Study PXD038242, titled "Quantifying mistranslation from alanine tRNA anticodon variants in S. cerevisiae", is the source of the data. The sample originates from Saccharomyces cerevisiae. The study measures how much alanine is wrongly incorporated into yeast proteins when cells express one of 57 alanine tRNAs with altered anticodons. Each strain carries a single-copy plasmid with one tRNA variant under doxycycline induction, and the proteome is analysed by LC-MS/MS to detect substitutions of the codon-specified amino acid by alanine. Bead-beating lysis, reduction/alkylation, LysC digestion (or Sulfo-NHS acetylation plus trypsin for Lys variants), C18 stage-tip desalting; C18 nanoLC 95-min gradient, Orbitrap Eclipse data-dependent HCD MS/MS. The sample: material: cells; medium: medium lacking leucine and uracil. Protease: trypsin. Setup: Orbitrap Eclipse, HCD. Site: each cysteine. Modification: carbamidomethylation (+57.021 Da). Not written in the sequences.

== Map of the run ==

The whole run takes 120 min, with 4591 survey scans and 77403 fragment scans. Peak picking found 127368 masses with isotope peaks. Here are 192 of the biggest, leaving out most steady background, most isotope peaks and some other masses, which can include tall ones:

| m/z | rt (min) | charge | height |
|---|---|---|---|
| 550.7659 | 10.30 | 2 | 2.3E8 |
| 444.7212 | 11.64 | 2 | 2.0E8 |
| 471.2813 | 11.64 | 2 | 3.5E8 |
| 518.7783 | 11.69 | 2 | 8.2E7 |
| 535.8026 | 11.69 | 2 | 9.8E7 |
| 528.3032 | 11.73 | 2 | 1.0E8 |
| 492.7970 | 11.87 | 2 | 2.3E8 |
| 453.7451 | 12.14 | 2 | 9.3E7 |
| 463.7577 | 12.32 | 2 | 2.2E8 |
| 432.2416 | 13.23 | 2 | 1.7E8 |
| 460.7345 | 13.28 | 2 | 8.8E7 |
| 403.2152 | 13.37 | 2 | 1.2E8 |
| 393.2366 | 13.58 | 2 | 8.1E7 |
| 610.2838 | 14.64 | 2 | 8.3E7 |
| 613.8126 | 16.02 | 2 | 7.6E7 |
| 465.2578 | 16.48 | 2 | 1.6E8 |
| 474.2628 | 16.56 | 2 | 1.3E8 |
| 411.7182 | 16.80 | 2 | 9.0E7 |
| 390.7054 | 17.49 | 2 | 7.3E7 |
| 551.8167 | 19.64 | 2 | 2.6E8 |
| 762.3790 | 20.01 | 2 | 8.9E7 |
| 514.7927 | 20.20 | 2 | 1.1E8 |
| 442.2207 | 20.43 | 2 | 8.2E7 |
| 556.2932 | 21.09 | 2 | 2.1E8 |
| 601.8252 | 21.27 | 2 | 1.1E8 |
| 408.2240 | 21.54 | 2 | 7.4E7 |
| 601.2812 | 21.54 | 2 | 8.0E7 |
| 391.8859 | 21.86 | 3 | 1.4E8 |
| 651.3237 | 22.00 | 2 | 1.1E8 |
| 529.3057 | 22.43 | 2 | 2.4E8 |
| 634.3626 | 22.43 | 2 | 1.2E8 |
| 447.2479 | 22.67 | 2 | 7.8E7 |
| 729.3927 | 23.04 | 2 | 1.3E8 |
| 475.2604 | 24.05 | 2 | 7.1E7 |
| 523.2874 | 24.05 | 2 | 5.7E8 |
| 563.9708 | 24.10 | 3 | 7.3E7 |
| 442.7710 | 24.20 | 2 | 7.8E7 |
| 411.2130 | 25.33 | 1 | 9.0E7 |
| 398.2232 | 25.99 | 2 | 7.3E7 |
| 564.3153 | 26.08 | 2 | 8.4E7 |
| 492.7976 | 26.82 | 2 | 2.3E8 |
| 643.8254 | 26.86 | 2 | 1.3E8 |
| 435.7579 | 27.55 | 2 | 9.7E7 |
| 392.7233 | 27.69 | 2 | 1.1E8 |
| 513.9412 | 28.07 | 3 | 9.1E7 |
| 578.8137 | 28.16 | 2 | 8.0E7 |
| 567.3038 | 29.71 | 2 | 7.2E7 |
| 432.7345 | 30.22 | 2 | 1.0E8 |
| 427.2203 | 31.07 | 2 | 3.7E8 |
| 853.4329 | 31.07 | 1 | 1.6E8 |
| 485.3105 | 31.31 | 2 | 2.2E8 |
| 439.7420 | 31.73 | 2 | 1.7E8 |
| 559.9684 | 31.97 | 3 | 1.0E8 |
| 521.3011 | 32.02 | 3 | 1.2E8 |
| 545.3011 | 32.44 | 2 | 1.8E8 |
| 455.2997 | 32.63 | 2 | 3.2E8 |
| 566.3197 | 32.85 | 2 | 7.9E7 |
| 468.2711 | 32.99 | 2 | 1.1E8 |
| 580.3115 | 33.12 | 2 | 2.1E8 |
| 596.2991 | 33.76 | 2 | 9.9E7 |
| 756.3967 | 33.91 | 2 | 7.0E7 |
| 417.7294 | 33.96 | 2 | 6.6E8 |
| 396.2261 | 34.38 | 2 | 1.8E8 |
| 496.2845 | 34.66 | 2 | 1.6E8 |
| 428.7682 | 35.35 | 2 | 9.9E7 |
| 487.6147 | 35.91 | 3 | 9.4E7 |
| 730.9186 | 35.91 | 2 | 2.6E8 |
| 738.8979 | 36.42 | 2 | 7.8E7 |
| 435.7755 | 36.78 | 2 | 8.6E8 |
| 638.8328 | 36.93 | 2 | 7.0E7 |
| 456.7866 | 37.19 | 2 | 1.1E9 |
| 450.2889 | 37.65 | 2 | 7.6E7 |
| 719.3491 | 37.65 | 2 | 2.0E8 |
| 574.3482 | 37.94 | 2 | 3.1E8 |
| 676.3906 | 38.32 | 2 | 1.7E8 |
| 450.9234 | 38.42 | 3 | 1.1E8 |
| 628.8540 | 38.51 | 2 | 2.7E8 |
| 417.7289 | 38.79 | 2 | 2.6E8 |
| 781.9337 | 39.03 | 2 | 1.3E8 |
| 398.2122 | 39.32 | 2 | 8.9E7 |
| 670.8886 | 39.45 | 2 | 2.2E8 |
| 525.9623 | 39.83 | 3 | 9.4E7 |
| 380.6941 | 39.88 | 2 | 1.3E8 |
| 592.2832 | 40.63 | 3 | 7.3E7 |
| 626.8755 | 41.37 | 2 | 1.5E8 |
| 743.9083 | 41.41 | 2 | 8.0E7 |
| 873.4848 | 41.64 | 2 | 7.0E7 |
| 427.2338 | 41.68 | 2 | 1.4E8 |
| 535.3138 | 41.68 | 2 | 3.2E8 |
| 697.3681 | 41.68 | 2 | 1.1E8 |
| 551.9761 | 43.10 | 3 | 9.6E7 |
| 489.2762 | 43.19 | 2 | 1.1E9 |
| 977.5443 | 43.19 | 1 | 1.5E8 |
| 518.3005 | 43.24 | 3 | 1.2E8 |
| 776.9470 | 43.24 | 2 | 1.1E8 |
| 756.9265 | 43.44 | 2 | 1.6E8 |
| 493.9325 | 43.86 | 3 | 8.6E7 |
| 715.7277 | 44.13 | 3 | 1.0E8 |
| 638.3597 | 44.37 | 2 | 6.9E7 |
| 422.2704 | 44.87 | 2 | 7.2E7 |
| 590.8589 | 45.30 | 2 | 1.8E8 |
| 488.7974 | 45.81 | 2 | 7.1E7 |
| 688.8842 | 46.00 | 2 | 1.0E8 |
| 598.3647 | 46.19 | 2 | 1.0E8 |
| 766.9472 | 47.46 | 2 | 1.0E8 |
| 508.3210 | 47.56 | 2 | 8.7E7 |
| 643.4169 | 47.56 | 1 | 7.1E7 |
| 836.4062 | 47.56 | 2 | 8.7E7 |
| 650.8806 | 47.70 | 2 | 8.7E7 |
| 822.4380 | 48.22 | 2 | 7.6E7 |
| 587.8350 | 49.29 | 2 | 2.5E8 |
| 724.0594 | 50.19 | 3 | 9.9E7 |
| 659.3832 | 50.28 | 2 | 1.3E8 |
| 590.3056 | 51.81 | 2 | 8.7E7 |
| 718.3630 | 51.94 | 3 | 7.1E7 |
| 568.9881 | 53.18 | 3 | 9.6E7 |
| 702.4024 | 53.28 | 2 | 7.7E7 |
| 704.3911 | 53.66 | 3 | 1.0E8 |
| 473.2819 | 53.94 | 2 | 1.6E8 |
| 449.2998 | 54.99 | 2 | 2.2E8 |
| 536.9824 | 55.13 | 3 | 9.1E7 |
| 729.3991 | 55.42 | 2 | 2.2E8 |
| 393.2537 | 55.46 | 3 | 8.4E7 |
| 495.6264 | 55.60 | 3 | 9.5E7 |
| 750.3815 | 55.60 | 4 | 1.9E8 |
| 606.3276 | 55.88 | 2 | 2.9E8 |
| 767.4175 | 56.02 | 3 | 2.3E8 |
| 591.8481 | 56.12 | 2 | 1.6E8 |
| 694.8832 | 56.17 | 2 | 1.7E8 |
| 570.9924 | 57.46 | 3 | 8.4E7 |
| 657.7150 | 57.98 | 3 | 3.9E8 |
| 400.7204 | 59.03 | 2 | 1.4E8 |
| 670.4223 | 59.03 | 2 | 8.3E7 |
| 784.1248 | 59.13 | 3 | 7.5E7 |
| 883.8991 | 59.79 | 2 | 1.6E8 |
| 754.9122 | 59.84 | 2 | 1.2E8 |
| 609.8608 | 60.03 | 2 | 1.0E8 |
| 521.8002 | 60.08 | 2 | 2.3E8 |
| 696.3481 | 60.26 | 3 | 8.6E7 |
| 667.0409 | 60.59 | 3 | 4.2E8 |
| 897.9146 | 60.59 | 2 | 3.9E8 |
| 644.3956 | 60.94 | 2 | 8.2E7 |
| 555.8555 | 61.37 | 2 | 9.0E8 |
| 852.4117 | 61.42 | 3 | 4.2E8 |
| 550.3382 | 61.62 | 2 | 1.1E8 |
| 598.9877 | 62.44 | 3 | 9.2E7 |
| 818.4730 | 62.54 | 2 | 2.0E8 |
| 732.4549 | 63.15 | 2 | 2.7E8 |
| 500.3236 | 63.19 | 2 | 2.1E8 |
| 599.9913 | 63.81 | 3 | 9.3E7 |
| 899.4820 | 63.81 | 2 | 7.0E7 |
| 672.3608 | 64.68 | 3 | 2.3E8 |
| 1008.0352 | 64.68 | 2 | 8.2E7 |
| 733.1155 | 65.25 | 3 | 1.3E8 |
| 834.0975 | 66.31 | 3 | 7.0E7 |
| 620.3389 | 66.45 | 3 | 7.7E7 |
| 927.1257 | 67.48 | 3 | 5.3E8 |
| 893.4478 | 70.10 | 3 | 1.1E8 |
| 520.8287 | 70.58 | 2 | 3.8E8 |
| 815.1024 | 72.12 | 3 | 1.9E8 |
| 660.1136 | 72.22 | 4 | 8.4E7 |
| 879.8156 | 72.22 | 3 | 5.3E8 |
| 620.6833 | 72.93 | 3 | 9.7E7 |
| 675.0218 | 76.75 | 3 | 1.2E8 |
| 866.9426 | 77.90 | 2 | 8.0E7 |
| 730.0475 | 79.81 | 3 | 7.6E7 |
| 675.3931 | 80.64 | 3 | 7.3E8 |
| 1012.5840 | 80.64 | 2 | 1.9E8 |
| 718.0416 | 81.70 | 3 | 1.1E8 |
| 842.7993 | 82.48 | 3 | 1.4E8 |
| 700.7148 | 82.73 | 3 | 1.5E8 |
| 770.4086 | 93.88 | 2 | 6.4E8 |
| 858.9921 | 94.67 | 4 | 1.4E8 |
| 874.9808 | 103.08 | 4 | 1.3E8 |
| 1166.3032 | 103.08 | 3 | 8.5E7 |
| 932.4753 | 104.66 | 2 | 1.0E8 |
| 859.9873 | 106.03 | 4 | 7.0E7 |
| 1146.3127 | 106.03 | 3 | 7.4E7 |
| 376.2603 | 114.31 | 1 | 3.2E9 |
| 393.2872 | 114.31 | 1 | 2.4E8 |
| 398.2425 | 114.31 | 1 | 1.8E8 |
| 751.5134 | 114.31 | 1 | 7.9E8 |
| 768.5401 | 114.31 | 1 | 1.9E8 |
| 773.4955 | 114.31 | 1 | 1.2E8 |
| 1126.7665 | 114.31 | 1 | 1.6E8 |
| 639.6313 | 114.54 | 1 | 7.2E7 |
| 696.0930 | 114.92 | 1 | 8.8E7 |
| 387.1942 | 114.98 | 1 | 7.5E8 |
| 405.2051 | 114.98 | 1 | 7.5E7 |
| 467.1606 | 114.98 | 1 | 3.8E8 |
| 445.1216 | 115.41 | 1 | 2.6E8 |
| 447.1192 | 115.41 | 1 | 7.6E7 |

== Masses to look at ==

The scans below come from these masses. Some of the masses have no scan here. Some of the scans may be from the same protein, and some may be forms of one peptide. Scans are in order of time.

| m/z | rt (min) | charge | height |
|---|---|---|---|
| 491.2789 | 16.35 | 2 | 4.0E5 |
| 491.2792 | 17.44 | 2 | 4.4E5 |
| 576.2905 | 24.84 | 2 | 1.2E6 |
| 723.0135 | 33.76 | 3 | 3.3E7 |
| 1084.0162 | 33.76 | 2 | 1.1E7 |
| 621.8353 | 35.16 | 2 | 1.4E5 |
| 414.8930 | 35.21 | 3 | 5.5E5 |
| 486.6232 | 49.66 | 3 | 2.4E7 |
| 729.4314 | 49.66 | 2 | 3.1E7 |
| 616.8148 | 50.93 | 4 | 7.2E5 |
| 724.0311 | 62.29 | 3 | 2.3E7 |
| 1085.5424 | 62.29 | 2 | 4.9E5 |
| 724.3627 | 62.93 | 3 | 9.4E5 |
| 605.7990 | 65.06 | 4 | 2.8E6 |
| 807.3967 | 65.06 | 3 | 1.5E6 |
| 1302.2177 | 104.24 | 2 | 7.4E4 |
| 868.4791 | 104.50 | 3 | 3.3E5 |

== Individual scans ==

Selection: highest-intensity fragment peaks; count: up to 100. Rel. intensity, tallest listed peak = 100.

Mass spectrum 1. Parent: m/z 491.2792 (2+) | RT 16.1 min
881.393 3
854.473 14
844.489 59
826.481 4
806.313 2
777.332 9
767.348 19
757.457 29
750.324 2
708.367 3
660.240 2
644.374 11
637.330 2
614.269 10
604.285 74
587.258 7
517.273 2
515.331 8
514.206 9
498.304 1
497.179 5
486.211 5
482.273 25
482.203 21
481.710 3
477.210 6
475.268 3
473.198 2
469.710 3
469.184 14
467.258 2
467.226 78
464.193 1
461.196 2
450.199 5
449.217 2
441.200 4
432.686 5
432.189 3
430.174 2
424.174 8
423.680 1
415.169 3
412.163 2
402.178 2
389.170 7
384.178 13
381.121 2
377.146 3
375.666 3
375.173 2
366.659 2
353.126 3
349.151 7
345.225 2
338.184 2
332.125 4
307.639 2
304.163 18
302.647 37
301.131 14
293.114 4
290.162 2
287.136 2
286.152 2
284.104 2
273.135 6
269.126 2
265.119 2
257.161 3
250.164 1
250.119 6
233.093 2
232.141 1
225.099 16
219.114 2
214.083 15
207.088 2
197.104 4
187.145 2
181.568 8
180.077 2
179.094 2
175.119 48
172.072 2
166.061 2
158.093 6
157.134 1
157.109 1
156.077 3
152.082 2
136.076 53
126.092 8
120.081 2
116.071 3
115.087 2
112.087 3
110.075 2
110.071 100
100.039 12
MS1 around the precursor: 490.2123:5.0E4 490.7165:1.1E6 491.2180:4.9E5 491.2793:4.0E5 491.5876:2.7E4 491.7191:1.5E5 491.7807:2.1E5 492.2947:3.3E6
Shortlist:
1. HSLEK(ac)AVR | 0.99
Annotation: imm H 110.071, imm R-NH3 112.087, imm K(ac)-NH3 126.092, y1-H2O 157.109, y1-NH3 158.093, y1 175.119, a2 197.104, b2-H2O 207.088, b2 225.099, y2-NH3 257.161, b3 338.184, y3 345.225, b4-H2O 449.217, b4 467.226, precursor-H2O^2+ 482.273, y4-NH3 498.304, y4 515.331, b5 637.330, y5 644.374, b6 708.367, y6 757.457, y7-H2O 826.481, y7 844.489

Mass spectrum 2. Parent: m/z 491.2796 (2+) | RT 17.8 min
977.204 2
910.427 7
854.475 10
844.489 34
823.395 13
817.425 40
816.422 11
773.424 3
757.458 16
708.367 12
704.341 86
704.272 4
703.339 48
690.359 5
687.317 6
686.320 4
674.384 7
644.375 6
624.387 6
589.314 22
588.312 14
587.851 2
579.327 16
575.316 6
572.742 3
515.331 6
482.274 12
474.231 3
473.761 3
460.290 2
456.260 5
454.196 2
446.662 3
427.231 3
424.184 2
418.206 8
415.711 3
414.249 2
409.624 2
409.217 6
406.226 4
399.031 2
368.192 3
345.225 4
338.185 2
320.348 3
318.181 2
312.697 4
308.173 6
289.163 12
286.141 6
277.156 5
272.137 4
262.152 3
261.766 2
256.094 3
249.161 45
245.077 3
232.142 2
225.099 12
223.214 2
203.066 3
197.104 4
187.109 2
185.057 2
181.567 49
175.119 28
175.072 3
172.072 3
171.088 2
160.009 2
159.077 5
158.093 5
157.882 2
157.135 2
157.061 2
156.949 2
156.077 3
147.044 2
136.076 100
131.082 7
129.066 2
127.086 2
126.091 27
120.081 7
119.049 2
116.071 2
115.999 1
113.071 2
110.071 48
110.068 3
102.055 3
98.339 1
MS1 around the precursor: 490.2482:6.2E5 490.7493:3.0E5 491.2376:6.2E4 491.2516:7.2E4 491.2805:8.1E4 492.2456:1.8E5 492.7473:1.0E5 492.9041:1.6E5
The same precursor as scan 1, but 2 min later. Recurring here: that scan's b3, b6, y1, y3, y4, y5, y6 and y7.
Shortlist:
1. HSLEK(ac)AVR | 0.99
Annotation: imm E 102.055, imm H 110.071, imm K(ac)-NH3 126.091, y1-NH3 158.093, y1 175.119, a2 197.104, b2 225.099, b3 338.185, y3 345.225, precursor-H2O^2+ 482.274, y4 515.331, y5 644.375, b6-H2O 690.359, b6 708.367, y6 757.458, y7 844.489

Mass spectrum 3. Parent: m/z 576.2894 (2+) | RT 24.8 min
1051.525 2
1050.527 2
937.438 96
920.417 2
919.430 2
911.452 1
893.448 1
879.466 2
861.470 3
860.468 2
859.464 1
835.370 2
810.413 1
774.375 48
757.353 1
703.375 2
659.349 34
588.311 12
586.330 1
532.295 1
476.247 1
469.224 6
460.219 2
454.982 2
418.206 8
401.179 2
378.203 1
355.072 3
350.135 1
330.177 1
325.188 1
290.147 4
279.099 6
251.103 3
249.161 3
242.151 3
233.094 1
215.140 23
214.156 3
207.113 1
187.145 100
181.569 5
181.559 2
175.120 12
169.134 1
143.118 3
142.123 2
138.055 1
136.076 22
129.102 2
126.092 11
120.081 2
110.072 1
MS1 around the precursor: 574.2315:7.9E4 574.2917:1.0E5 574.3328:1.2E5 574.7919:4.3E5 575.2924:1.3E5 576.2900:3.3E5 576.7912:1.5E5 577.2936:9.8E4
Shortlist:
1. TLYDAK(ac)QDR | 0.99
Annotation: imm K(ac)-NH3 126.092, imm Y 136.076, imm K(ac) 143.118, y1 175.120, a2 187.145, int(AK(ac)-CO) 214.156, b2 215.140, int(AK(ac)) 242.151, int(YD-CO) 251.103, int(YD) 279.099, y2 290.147, y5^2+ 330.177, int(YDA) 350.135, b3 378.203, y3-NH3 401.179, y3 418.206, y7-H2O^2+ 460.219, y7^2+ 469.224, y4 588.311, y5 659.349, y6-NH3 757.353, y6 774.375, y7-H2O 919.430, y7-NH3 920.417, y7 937.438, y8 1050.527

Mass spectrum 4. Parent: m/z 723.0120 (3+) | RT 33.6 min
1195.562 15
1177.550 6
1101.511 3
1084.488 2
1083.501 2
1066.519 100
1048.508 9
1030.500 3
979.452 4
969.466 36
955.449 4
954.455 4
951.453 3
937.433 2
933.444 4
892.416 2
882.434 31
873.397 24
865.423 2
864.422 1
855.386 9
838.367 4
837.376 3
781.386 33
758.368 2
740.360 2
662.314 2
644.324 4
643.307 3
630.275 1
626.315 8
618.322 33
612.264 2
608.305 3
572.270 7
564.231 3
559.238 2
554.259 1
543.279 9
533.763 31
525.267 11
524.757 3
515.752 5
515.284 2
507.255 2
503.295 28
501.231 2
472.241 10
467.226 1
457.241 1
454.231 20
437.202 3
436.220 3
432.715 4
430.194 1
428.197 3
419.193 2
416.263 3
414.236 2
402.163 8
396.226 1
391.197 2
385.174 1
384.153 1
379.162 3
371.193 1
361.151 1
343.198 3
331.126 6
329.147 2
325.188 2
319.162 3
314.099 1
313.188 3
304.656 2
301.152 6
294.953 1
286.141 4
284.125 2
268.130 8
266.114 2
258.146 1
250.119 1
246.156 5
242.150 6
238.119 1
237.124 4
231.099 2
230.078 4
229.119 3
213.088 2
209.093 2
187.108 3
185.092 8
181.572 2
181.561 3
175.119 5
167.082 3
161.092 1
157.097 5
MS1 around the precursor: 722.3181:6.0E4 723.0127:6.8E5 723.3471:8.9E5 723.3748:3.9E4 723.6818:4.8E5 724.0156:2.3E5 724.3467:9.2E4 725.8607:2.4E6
Shortlist:
1. ETAK(ac)ATNDVEPSTYDSK(ac)AR | 0.90
Annotation: int(PS-CO) 157.097, int(PS-H2O) 167.082, y1 175.119, int(PS) 185.092, b2-H2O 213.088, int(VE) 229.119, int(ND) 230.078, b2 231.099, int(AK(ac)) 242.150, y2 246.156, int(SK(ac)) 258.146, int(PST-H2O) 268.130, b3-H2O 284.125, int(PST) 286.141, y5-NH3^2+ 301.152, int(AK(ac)A) 313.188, int(TAK(ac)-H2O) 325.188, int(NDV) 329.147, int(TND) 331.126, int(TAK(ac)) 343.198, y6^2+ 391.197, int(ATND) 402.163, int(TAK(ac)A) 414.236, y3 416.263, b8-H2O^2+ 428.197, int(TNDV) 430.194, y7-H2O^2+ 432.715, b8^2+ 437.202, b4-H2O 454.231, int(K(ac)ATN) 457.241, b4 472.241, y4 503.295, a5 515.284, y9-H2O^2+ 524.757, b5-H2O 525.267, y9^2+ 533.763, b5 543.279, int(PSTYD) 564.231, y5 618.322, b6-H2O 626.315, b12^2+ 643.307, b6 644.324, b7-H2O 740.360, b7 758.368, y6 781.386, b8-H2O 855.386, y7-H2O 864.422, y7-H2O 13C 865.423, b8 873.397, y7 882.434, y16^2+ 933.444, y8-H2O 951.453, b9-H2O 954.455, y8 969.466, y9-H2O 1048.508, y9 1066.519, b10-H2O 1083.501, b10-NH3 1084.488, b10 1101.511, y10-H2O 1177.550, y10 1195.562

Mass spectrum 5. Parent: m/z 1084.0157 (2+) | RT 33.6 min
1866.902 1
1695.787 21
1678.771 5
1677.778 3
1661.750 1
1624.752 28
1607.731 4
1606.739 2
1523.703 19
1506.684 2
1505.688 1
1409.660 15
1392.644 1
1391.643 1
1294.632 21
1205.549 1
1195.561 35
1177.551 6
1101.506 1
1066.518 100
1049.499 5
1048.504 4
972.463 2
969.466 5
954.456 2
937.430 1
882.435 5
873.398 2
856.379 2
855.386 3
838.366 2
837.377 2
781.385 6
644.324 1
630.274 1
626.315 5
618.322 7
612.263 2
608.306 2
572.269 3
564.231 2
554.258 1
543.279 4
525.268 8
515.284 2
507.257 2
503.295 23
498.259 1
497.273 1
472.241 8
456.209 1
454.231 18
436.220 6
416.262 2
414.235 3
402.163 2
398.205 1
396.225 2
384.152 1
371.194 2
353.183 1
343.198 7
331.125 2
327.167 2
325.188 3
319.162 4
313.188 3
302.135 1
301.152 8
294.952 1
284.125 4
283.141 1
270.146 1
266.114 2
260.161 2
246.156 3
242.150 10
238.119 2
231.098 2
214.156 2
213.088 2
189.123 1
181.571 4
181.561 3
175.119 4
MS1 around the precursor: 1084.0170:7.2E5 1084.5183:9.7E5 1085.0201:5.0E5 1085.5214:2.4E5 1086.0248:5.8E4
The same neutral mass as scan 4, at another charge and at about the same time. The peaks in common include that scan's y3, y4, y5, y6, y7, y8, y9 and y10.
Shortlist:
1. ETAK(ac)ATNDVEPSTYDSK(ac)AR | 0.90
Annotation: y1 175.119, b2-H2O 213.088, int(AK(ac)-CO) 214.156, b2 231.098, int(AK(ac)) 242.150, y2 246.156, b3-H2O 284.125, b3 302.135, int(AK(ac)A) 313.188, int(TAK(ac)-H2O) 325.188, int(TND) 331.125, int(TAK(ac)) 343.198, int(ATND) 402.163, int(TAK(ac)A) 414.235, y3 416.262, b4-H2O 454.231, b4 472.241, y4 503.295, a5 515.284, b5-H2O 525.268, b5 543.279, int(PSTYD) 564.231, y5 618.322, b6-H2O 626.315, b6 644.324, y6 781.385, b8-H2O 855.386, b8-NH3 856.379, b8 873.398, y7 882.435, b9-H2O 954.456, y8 969.466, b9 972.463, y9-H2O 1048.504, y9-NH3 1049.499, y9 1066.518, b10 1101.506, y10-H2O 1177.551, y10 1195.561, y11 1294.632, y12-H2O 1391.643, y12-H2O 13C 1392.644, y12 1409.660, y13-H2O 1505.688, y13-NH3 1506.684, y13 1523.703, y14-H2O 1606.739, y14-NH3 1607.731, y14 1624.752, y15-H2O 1677.778, y15-NH3 1678.771, y15 1695.787

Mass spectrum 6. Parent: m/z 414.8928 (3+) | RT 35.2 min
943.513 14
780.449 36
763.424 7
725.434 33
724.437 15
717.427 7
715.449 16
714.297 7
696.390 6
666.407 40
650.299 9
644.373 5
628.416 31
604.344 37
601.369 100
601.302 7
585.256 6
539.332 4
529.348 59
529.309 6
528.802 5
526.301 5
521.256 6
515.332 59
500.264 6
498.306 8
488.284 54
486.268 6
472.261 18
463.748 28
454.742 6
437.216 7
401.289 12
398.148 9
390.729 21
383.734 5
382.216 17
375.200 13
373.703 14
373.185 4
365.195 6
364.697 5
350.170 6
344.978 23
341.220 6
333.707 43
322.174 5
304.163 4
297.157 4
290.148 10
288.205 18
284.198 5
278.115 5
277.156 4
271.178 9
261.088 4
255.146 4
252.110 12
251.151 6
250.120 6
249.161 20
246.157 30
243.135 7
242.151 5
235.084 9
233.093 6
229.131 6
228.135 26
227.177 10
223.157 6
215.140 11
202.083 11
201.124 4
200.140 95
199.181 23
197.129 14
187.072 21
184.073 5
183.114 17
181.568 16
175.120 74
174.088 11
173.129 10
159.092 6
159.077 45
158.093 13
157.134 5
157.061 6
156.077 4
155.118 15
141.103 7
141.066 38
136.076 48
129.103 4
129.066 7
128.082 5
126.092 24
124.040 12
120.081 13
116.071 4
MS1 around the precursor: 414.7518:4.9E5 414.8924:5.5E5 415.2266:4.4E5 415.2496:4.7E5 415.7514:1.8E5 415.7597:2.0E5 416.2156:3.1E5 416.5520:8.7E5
Shortlist:
1. GEIYNHIQLR | 0.98
Annotation: imm Y 136.076, y1-NH3 158.093, a2 159.077, y1 175.120, b2 187.072, y2-NH3 271.178, y2 288.205, y5^2+ 333.707, int(NHI) 365.195, y6-NH3^2+ 382.216, y6^2+ 390.729, y7-NH3^2+ 463.748, y7^2+ 472.261, y8^2+ 528.802, y8^2+ 13C 529.309, y4 529.348, y5 666.407, y6-NH3 763.424, y6 780.449, y7 943.513

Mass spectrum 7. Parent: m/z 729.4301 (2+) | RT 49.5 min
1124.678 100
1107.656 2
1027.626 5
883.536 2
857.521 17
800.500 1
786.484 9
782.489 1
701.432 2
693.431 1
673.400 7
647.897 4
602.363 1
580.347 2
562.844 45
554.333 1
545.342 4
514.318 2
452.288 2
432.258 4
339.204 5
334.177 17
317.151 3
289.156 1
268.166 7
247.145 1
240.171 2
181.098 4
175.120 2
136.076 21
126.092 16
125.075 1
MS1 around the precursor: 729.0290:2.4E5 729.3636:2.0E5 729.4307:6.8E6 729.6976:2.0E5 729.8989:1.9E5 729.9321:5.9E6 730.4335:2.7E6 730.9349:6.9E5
Shortlist:
1. YK(ac)PK(ac)ALQLSK(ac)R | 0.90
Annotation: imm K(ac)-NH3 126.092, imm Y 136.076, y1 175.120, int(K(ac)P-CO) 240.171, int(K(ac)P) 268.166, b2-NH3 317.151, b2 334.177, int(PK(ac)A) 339.204, y3 432.258, int(PK(ac)AL) 452.288, y8^2+ 514.318, y4 545.342, y9-NH3^2+ 554.333, y9^2+ 562.844, int(PK(ac)ALQ) 580.347, y10^2+ 647.897, y5 673.400, int(PK(ac)ALQL) 693.431, y6 786.484, y7 857.521, y8 1027.626, y9-NH3 1107.656, y9 1124.678

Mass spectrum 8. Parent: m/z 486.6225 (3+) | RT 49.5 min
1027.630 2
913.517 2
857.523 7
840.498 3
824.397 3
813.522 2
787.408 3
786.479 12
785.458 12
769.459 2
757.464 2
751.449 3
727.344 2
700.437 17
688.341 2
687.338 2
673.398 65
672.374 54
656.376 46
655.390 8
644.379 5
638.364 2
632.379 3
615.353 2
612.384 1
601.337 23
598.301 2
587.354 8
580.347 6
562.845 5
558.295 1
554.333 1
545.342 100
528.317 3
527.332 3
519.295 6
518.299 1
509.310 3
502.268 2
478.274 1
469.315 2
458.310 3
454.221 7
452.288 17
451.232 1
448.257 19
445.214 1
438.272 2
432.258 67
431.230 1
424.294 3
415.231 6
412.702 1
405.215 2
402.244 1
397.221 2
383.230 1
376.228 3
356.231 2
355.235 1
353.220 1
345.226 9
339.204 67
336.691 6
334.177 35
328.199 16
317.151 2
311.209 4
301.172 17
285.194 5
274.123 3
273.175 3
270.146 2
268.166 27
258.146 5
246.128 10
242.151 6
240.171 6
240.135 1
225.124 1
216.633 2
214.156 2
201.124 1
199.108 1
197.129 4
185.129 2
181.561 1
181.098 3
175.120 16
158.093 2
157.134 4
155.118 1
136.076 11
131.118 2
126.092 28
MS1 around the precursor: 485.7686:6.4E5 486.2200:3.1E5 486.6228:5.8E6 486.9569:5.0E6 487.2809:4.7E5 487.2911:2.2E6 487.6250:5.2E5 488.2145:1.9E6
Same neutral mass as scan 7, at another charge and at about the same time. The peaks in common include scan 7's y1, y3, y4, y5, y6, y7, y8 and y9^2+.
Shortlist:
1. YK(ac)PK(ac)ALQLSK(ac)R | 0.60
2. (ac)-YKPK(ac)ALQLSK(ac)R | 0.15
These differ only in where the modification sits.
Annotation under the best match: imm K(ac)-NH3 126.092, imm Y 136.076, int(AL-CO) 157.134, y1-NH3 158.093, y1 175.120, int(AL) 185.129, int(LS) 201.124, int(K(ac)A-CO) 214.156, y3^2+ 216.633, int(SK(ac)-H2O) 240.135, int(K(ac)P-CO) 240.171, int(K(ac)A) 242.151, int(SK(ac)) 258.146, int(K(ac)P) 268.166, y4^2+ 273.175, b4^2+ 301.172, b2-NH3 317.151, y2-NH3 328.199, b2 334.177, b5^2+ 336.691, int(PK(ac)A) 339.204, y2 345.226, int(K(ac)AL) 355.235, y3-NH3 415.231, b3 431.230, y3 432.258, int(K(ac)PK(ac)) 438.272, b7-H2O^2+ 448.257, int(PK(ac)AL) 452.288, int(K(ac)PK(ac)A) 509.310, y4-H2O 527.332, y4-NH3 528.317, y4 545.342, y9-NH3^2+ 554.333, y9^2+ 562.845, int(PK(ac)ALQ) 580.347, b4 601.337, a5 644.379, y5-H2O 655.390, y5-NH3 656.376, b5 672.374, y5 673.398, a6 757.464, y6-NH3 769.459, b6 785.458, y6 786.479, y7-NH3 840.498, y7 857.523, b7 913.517, y8 1027.630

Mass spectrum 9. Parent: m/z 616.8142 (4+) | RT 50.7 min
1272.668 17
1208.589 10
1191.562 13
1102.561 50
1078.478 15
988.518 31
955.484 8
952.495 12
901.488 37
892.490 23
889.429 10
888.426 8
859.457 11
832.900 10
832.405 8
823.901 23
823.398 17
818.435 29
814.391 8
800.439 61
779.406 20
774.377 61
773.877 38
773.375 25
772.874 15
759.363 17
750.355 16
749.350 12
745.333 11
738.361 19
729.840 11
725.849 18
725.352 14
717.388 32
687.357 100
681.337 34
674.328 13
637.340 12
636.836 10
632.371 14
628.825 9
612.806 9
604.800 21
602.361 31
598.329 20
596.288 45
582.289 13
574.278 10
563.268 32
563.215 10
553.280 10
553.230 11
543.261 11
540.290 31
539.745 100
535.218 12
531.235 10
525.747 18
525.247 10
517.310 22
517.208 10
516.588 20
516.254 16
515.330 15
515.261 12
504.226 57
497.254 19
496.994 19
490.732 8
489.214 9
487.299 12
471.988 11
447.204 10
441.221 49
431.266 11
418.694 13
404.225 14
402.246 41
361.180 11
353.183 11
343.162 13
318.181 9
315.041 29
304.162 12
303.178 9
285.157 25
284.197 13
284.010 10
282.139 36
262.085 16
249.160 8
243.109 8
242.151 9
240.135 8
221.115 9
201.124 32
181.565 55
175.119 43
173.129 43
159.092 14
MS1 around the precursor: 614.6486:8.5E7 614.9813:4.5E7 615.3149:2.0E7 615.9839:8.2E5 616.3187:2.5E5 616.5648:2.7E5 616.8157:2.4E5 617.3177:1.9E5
Shortlist:
1. HRGPDWSGNAIK(ac)NSTIFVHER isolated at M+1 | 0.99
Annotation: imm W 159.092, y1 175.119, y3^2+ 221.115, int(GNA) 243.109, b5^2+ 282.139, int(IK(ac)) 284.197, int(K(ac)N) 285.157, y2 304.162, b7^2+ 418.694, y3 441.221, b8^2+ 447.204, b9^2+ 504.226, b10-NH3^2+ 531.235, b10^2+ 539.745, y4 540.290, b5 563.268, b11^2+ 596.288, y10^2+ 636.836, y10^2+ 13C 637.340, b12^2+ 681.337, y5 687.357, b13-NH3^2+ 729.840, b13^2+ 738.361, b6 749.350, b6 13C 750.355, b14-H2O^2+ 772.874, b14-H2O^2+ 13C 773.375, b14-H2O^2+ 13C2 773.877, b14-H2O^2+ 13C3 774.377, y6 800.439, b15-H2O^2+ 823.398, b15-H2O^2+ 13C 823.901, b15^2+ 832.405, b15^2+ 13C 832.900, y7 901.488, y8 988.518, b10 1078.478, y9 1102.561, b11 1191.562, y10 1272.668

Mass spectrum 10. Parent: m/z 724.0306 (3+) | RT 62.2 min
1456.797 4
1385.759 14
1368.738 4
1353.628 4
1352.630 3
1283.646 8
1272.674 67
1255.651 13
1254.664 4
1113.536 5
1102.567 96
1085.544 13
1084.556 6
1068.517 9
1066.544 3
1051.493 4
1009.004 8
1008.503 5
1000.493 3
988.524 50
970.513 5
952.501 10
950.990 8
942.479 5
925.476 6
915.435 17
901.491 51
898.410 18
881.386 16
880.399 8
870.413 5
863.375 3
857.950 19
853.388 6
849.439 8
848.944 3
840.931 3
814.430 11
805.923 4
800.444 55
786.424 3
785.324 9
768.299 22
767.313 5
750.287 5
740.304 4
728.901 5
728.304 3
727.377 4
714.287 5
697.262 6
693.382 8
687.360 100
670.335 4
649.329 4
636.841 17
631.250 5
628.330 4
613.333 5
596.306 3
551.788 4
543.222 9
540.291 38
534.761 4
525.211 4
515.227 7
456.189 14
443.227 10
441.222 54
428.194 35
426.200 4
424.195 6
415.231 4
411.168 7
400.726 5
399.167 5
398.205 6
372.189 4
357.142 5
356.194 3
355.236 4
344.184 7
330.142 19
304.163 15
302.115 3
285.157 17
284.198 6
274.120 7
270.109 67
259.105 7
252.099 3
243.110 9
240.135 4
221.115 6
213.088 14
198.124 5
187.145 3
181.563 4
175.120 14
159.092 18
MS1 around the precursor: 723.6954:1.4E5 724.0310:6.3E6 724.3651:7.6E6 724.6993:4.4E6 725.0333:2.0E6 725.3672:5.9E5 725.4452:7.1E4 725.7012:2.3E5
Shortlist:
1. GPDWSGNAIK(ac)NSTIFVHER | 0.98
Annotation: imm W 159.092, y1 175.120, int(PD) 213.088, y3^2+ 221.115, int(GNA) 243.110, b3-H2O 252.099, int(SGN) 259.105, b3 270.109, int(WS) 274.120, int(IK(ac)) 284.198, int(K(ac)N) 285.157, int(DW) 302.115, y2 304.163, int(SGNA) 330.142, y5^2+ 344.184, int(AIK(ac)) 355.236, int(GNAI) 356.194, int(K(ac)NS) 372.189, int(PDW) 399.167, y6^2+ 400.726, y3-NH3 424.195, a4 428.194, y3 441.222, b4 456.189, a5 515.227, b5-H2O 525.211, b10^2+ 534.761, y4 540.291, b5 543.222, y9^2+ 551.788, y10-NH3^2+ 628.330, y10^2+ 636.841, y5-NH3 670.335, y5 687.360, y11^2+ 693.382, b7-NH3 697.262, b7 714.287, y12^2+ 728.901, b8-H2O 767.313, b8-NH3 768.299, b8 785.324, y6 800.444, y14-NH3^2+ 805.923, y14^2+ 814.430, y15-H2O^2+ 848.944, y15-NH3^2+ 849.439, y15^2+ 857.950, a9 870.413, b9-H2O 880.399, b9-NH3 881.386, b9 898.410, y7 901.491, y16-NH3^2+ 942.479, y16^2+ 950.990, y8-H2O 970.513, y8 988.524, y17^2+ 1008.503, y17^2+ 13C 1009.004, b10-NH3 1051.493, b10 1068.517, y9-H2O 1084.556, y9-NH3 1085.544, y9 1102.567, y10-H2O 1254.664, y10-NH3 1255.651, y10 1272.674, b13-H2O 1352.630, b13-H2O 13C 1353.628, y11-NH3 1368.738, y11 1385.759, y12 1456.797

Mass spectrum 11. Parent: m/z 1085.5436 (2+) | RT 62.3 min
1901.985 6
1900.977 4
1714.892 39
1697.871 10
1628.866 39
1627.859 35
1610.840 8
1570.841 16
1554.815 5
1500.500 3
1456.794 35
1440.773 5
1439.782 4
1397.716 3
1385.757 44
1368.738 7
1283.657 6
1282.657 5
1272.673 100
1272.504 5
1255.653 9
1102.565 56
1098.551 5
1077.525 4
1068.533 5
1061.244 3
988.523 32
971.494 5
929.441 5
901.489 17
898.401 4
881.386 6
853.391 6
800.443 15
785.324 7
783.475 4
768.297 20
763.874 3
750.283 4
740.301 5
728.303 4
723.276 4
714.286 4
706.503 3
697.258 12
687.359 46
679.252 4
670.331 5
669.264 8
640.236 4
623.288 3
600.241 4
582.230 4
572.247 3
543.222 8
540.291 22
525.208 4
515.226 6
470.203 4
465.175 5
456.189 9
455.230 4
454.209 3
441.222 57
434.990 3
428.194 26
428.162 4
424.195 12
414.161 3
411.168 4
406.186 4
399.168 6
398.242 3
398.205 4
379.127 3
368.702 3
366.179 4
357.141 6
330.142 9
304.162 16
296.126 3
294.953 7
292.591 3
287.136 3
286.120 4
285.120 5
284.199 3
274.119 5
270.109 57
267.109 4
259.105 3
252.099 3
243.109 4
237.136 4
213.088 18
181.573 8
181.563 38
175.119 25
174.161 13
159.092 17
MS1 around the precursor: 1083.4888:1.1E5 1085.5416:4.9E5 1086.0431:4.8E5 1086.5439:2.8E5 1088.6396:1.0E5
Same neutral mass as scan 10, in a different charge state and at about the same time. Shared peaks include that scan's y5, y6, y7, y8, y9, y10, y11 and y12.
Shortlist:
1. GPDWSGNAIK(ac)NSTIFVHER | 0.99
Annotation: imm W 159.092, y1 175.119, int(PD) 213.088, int(VH) 237.136, int(GNA) 243.109, b3-H2O 252.099, int(SGN) 259.105, int(HE) 267.109, b3 270.109, int(WS) 274.119, int(IK(ac)) 284.199, y2-NH3 287.136, y2 304.162, int(SGNA) 330.142, int(VHE) 366.179, int(IK(ac)N) 398.242, int(PDW) 399.168, y3-NH3 424.195, a4 428.194, y3 441.222, b4 456.189, a5 515.226, b5-H2O 525.208, y4 540.291, b5 543.222, a6 572.247, b6-H2O 582.230, b6 600.241, y5-NH3 670.331, y5 687.359, b7-NH3 697.258, b7 714.286, b8-NH3 768.297, b8 785.324, y6 800.443, b9-NH3 881.386, b9 898.401, y7 901.489, y8-NH3 971.494, y8 988.523, y9 1102.565, y10-NH3 1255.653, y10 1272.673, y11-NH3 1368.738, y11 1385.757, y12 1456.794, y13 1570.841, y14-NH3 1610.840, y14 1627.859, y14 13C 1628.866, y15-NH3 1697.871, y15 1714.892, y16 1900.977, y16 13C 1901.985

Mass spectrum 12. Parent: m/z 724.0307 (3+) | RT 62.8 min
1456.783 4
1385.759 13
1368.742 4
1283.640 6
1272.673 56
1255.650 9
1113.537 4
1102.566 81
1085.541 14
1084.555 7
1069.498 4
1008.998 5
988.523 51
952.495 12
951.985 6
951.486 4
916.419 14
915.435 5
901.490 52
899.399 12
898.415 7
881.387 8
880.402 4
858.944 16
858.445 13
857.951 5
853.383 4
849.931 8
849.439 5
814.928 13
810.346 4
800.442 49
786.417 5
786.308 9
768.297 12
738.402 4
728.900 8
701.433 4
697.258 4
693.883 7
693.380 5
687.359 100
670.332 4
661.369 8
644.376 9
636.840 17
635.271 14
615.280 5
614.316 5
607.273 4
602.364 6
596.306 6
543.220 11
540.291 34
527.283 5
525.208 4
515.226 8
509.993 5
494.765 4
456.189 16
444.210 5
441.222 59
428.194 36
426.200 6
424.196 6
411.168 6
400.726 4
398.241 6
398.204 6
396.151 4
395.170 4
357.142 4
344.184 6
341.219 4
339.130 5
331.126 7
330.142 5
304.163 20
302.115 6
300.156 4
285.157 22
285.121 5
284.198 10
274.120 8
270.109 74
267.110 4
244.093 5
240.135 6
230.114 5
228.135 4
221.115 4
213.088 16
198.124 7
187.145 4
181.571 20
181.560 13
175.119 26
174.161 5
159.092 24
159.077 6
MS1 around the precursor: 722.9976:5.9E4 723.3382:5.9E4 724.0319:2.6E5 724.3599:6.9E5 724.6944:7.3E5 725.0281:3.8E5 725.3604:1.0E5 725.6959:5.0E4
The same precursor as scan 10. Recurring here: scan 10's y9, y10, y10^2+, y11, y11^2+, y12, y12^2+ and y15^2+.
Shortlist:
1. GPDWSGNAIK(ac)NSTIFVHER | 0.99
Annotation: imm W 159.092, y1 175.119, int(PD) 213.088, y3^2+ 221.115, int(HE) 267.110, b3 270.109, int(WS) 274.120, int(IK(ac)) 284.198, int(K(ac)N) 285.157, int(DW) 302.115, y2 304.163, int(SGNA) 330.142, y5^2+ 344.184, int(IK(ac)N) 398.241, y6^2+ 400.726, y3-NH3 424.196, a4 428.194, y3 441.222, b4 456.189, y8^2+ 494.765, a5 515.226, b5-H2O 525.208, y4 540.291, b5 543.220, y10^2+ 636.840, y5-NH3 670.332, y5 687.359, y11^2+ 693.380, y11^2+ 13C 693.883, b7-NH3 697.258, y12^2+ 728.900, b8-NH3 768.297, y6 800.442, y15-NH3^2+ 849.439, y15^2+ 857.951, b9-H2O 880.402, b9-NH3 881.387, b9 898.415, y7 901.490, y8 988.523, y9-H2O 1084.555, y9-NH3 1085.541, y9 1102.566, y10-NH3 1255.650, y10 1272.673, y11-NH3 1368.742, y11 1385.759, y12 1456.783

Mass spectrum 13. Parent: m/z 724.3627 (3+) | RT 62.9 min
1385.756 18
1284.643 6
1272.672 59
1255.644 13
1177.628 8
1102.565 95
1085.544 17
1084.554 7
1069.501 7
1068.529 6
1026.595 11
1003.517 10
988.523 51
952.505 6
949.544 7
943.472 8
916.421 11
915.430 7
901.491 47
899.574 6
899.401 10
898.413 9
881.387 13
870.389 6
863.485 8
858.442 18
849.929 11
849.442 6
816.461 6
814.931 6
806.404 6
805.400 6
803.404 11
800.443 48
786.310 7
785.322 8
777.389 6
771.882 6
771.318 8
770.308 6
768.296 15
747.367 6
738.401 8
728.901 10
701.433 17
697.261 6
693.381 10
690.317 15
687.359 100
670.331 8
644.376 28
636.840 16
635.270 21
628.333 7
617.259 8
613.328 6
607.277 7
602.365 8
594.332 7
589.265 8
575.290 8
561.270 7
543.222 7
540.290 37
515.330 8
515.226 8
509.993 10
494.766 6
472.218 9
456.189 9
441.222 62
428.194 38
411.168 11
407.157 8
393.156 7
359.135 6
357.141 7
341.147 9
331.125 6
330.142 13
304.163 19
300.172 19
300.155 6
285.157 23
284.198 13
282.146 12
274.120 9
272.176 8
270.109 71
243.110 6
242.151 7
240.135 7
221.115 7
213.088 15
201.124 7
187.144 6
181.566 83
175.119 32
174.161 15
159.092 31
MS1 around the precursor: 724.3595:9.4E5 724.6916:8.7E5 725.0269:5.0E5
Compared with scan 11, the neutral mass is about 0.99 Da heavier. Recurring here: scan 11's y2, y3, y4, y5, y6, y7, y8 and y9.
Shortlist:
1. GPDWSGNAIK(carb)NSTIFVHER | 0.90
Annotation: imm W 159.092, y1 175.119, int(PD) 213.088, y3^2+ 221.115, int(GNA) 243.110, b3 270.109, int(WS) 274.120, y2 304.163, int(SGNA) 330.142, a4 428.194, y3 441.222, b4 456.189, y8^2+ 494.766, a5 515.226, y4 540.290, b5 543.222, y10-H2O^2+ 628.333, y5-NH3 670.331, y5 687.359, b7-NH3 697.261, b8-NH3 768.296, b8 785.322, y6 800.443, y14^2+ 814.931, y15-H2O^2+ 849.442, y15-NH3^2+ 849.929, y15^2+ 858.442, b9-NH3 881.387, b9 898.413, y7 901.491, y8 988.523, b10 1069.501, y9-H2O 1084.554, y9-NH3 1085.544, y9 1102.565

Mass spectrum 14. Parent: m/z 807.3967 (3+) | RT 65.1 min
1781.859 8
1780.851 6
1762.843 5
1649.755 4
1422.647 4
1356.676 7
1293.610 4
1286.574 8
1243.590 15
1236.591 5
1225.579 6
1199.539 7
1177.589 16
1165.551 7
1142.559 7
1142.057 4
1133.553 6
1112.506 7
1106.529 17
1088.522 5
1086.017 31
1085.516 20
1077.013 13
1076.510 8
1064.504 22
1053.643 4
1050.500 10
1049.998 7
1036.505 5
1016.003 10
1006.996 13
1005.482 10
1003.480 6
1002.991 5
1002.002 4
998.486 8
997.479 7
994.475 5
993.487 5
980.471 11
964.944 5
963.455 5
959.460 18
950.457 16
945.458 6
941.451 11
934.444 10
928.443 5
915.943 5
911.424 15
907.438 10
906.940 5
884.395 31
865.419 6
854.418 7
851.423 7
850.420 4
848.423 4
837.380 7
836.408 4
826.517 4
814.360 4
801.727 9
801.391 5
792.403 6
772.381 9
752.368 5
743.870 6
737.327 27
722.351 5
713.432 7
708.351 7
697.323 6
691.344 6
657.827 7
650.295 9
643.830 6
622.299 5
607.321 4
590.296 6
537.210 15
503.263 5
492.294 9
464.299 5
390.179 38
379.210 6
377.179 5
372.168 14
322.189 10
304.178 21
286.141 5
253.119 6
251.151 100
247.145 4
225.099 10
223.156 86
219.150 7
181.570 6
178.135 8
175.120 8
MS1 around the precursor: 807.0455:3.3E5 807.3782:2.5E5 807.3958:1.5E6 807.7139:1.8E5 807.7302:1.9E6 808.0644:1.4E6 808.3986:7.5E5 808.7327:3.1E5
Shortlist:
1. HLAGIDDDGK(ac)LHTAGWTSLHSF | 0.99
Annotation: a2 223.156, int(HS) 225.099, b2 251.151, y2 253.119, int(GID) 286.141, b3-H2O 304.178, b3 322.189, y3-H2O 372.168, b4 379.210, y3 390.179, a5 464.299, b5 492.294, y4 503.263, y5 590.296, b6 607.321, y11^2+ 622.299, b12^2+ 657.827, y6 691.344, b13^2+ 708.351, b7 722.351, b14^2+ 743.870, b15^2+ 772.381, y14^2+ 792.403, precursor-H2O^3+ 801.391, precursor-NH3^3+ 801.727, b8 837.380, b16^2+ 865.419, b17-H2O^2+ 906.940, y16^2+ 907.438, b17^2+ 915.943, y8 934.444, b18-H2O^2+ 950.457, b18^2+ 959.460, y17^2+ 964.944, y9 1005.482, b19-H2O^2+ 1006.996, b19^2+ 1016.003, a10 1036.505, y19^2+ 1049.998, y19^2+ 13C 1050.500, b10 1064.504, y20-H2O^2+ 1076.510, y20-NH3^2+ 1077.013, y20^2+ 1085.516, y20^2+ 13C 1086.017, y10-H2O 1088.522, y10 1106.529, y21-NH3^2+ 1133.553, y21^2+ 1142.057, y21^2+ 13C 1142.559, b11 1177.589, y11-H2O 1225.579, y11 1243.590, y12 1356.676

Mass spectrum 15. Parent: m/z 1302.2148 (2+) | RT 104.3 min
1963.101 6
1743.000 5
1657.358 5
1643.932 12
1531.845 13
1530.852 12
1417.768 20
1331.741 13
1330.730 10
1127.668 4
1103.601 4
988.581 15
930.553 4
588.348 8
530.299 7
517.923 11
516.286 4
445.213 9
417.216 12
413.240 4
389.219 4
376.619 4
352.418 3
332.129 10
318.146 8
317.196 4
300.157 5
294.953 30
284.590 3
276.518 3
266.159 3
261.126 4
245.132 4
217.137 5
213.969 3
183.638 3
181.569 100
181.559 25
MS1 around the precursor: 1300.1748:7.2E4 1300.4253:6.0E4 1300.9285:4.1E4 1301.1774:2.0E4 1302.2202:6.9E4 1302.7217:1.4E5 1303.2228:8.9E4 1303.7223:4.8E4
Shortlist:
1. LMAEVPYGVLLSGGLDSSLIASIAAR | 0.90
Annotation: a2 217.137, b2 245.132, int(AEV) 300.157, y3 317.196, int(PYG) 318.146, int(MAE) 332.129, a4 417.216, b4 445.213, int(PYGVL) 530.299, y6 588.348, y10 988.581, y11 1103.601, y15 1417.768, y16 1530.852, y16 13C 1531.845, y17 1643.932, y18 1743.000, y20 1963.101

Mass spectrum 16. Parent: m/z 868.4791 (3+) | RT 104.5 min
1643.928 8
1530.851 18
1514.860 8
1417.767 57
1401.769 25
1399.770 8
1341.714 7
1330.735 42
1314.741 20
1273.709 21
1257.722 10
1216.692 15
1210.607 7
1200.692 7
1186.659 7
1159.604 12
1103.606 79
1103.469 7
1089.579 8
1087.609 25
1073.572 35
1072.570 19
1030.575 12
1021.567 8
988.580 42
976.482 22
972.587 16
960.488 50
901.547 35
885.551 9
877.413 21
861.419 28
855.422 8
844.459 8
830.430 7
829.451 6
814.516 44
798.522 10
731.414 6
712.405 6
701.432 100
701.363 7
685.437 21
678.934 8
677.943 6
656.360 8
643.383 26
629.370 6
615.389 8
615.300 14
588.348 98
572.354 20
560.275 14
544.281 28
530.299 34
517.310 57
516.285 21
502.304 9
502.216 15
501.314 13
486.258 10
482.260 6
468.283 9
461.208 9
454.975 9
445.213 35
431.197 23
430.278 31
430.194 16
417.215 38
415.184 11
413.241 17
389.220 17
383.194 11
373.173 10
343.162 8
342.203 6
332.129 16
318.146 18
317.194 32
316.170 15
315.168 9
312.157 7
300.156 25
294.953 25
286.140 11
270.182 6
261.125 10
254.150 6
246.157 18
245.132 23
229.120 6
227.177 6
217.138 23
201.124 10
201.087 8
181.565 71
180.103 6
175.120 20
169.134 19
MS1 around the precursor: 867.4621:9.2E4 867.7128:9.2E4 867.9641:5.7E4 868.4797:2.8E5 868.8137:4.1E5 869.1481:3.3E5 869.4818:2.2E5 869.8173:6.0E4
Same neutral mass as scan 15, in a different charge state and at about the same time. The peaks in common include that scan's b4, y3, y6, y10, y11, y15, y16 and y17.
Shortlist:
1. LMAEVPYGVLLSGGLDSSLIASIAAR | 0.99
Annotation: y1 175.120, int(AE) 201.087, int(LS) 201.124, a2 217.138, int(LL) 227.177, int(EV) 229.120, b2 245.132, y2 246.157, int(PY) 261.125, int(GVL) 270.182, int(GLD) 286.140, int(AEV) 300.156, int(LSGG) 315.168, b3 316.170, y3 317.194, int(PYG) 318.146, int(MAE) 332.129, int(GGLD) 343.162, int(GLDS) 373.173, a4 417.215, y4 430.278, int(MAEV) 431.197, b4 445.213, a5 516.285, y5 517.310, int(PYGVL) 530.299, b5 544.281, y6 588.348, int(PYGVLL) 643.383, y7 701.432, y8 814.516, b8 861.419, y9 901.547, b9 960.488, y10 988.580, y21-H2O^2+ 1021.567, y21^2+ 1030.575, b10 1073.572, y11 1103.606, b11 1186.659, y12 1216.692, y14 1330.735, y15 1417.767, y16 1530.851, y17 1643.928

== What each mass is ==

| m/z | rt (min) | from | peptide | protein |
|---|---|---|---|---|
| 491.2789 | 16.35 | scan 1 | HSLEK(ac)AVR | ASN1 (or a close relative) |
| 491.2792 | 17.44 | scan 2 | HSLEK(ac)AVR | ASN1 (or a close relative) |
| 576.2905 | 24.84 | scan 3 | TLYDAK(ac)QDR | ASN1 |
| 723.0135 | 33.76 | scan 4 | ETAK(ac)ATNDVEPSTYDSK(ac)AR | ASN1 |
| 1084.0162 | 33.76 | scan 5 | ETAK(ac)ATNDVEPSTYDSK(ac)AR | ASN1 |
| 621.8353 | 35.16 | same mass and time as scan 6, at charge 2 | GEIYNHIQLR | ASN1 (or a close relative) |
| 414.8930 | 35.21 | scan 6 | GEIYNHIQLR | ASN1 (or a close relative) |
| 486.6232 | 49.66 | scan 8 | YK(ac)PK(ac)ALQLSK(ac)R (uncertain) | ASN1, if the peptide is right |
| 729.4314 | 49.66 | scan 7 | YK(ac)PK(ac)ALQLSK(ac)R | ASN1 |
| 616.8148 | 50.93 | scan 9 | HRGPDWSGNAIK(ac)NSTIFVHER isolated at M+1 | ASN1 |
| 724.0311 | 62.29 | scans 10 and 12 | GPDWSGNAIK(ac)NSTIFVHER | ASN1 |
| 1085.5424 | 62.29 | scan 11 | GPDWSGNAIK(ac)NSTIFVHER | ASN1 |
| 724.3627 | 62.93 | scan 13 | GPDWSGNAIK(carb)NSTIFVHER | ASN1 |
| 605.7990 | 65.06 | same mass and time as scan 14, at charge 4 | HLAGIDDDGK(ac)LHTAGWTSLHSF | ASN1 |
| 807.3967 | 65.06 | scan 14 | HLAGIDDDGK(ac)LHTAGWTSLHSF | ASN1 |
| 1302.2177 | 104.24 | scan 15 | LMAEVPYGVLLSGGLDSSLIASIAAR | ASN1 |
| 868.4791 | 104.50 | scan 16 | LMAEVPYGVLLSGGLDSSLIASIAAR | ASN1 |

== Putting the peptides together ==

- Scans 1, 2, 3, 4, 5, 6, 7, 9, 10, 11, 12, 13, 14, 15 and 16: 9 peptides of Asparagine synthetase [glutamine-hydrolyzing] 1 (ASN1, P49089). These scans cover residues 16-26, 29-49, 75-84, 123-131, 214-221 and 224-290 of its 572 residues. 2 of the peptides could also come from a close relative. Scan 8 may belong here too.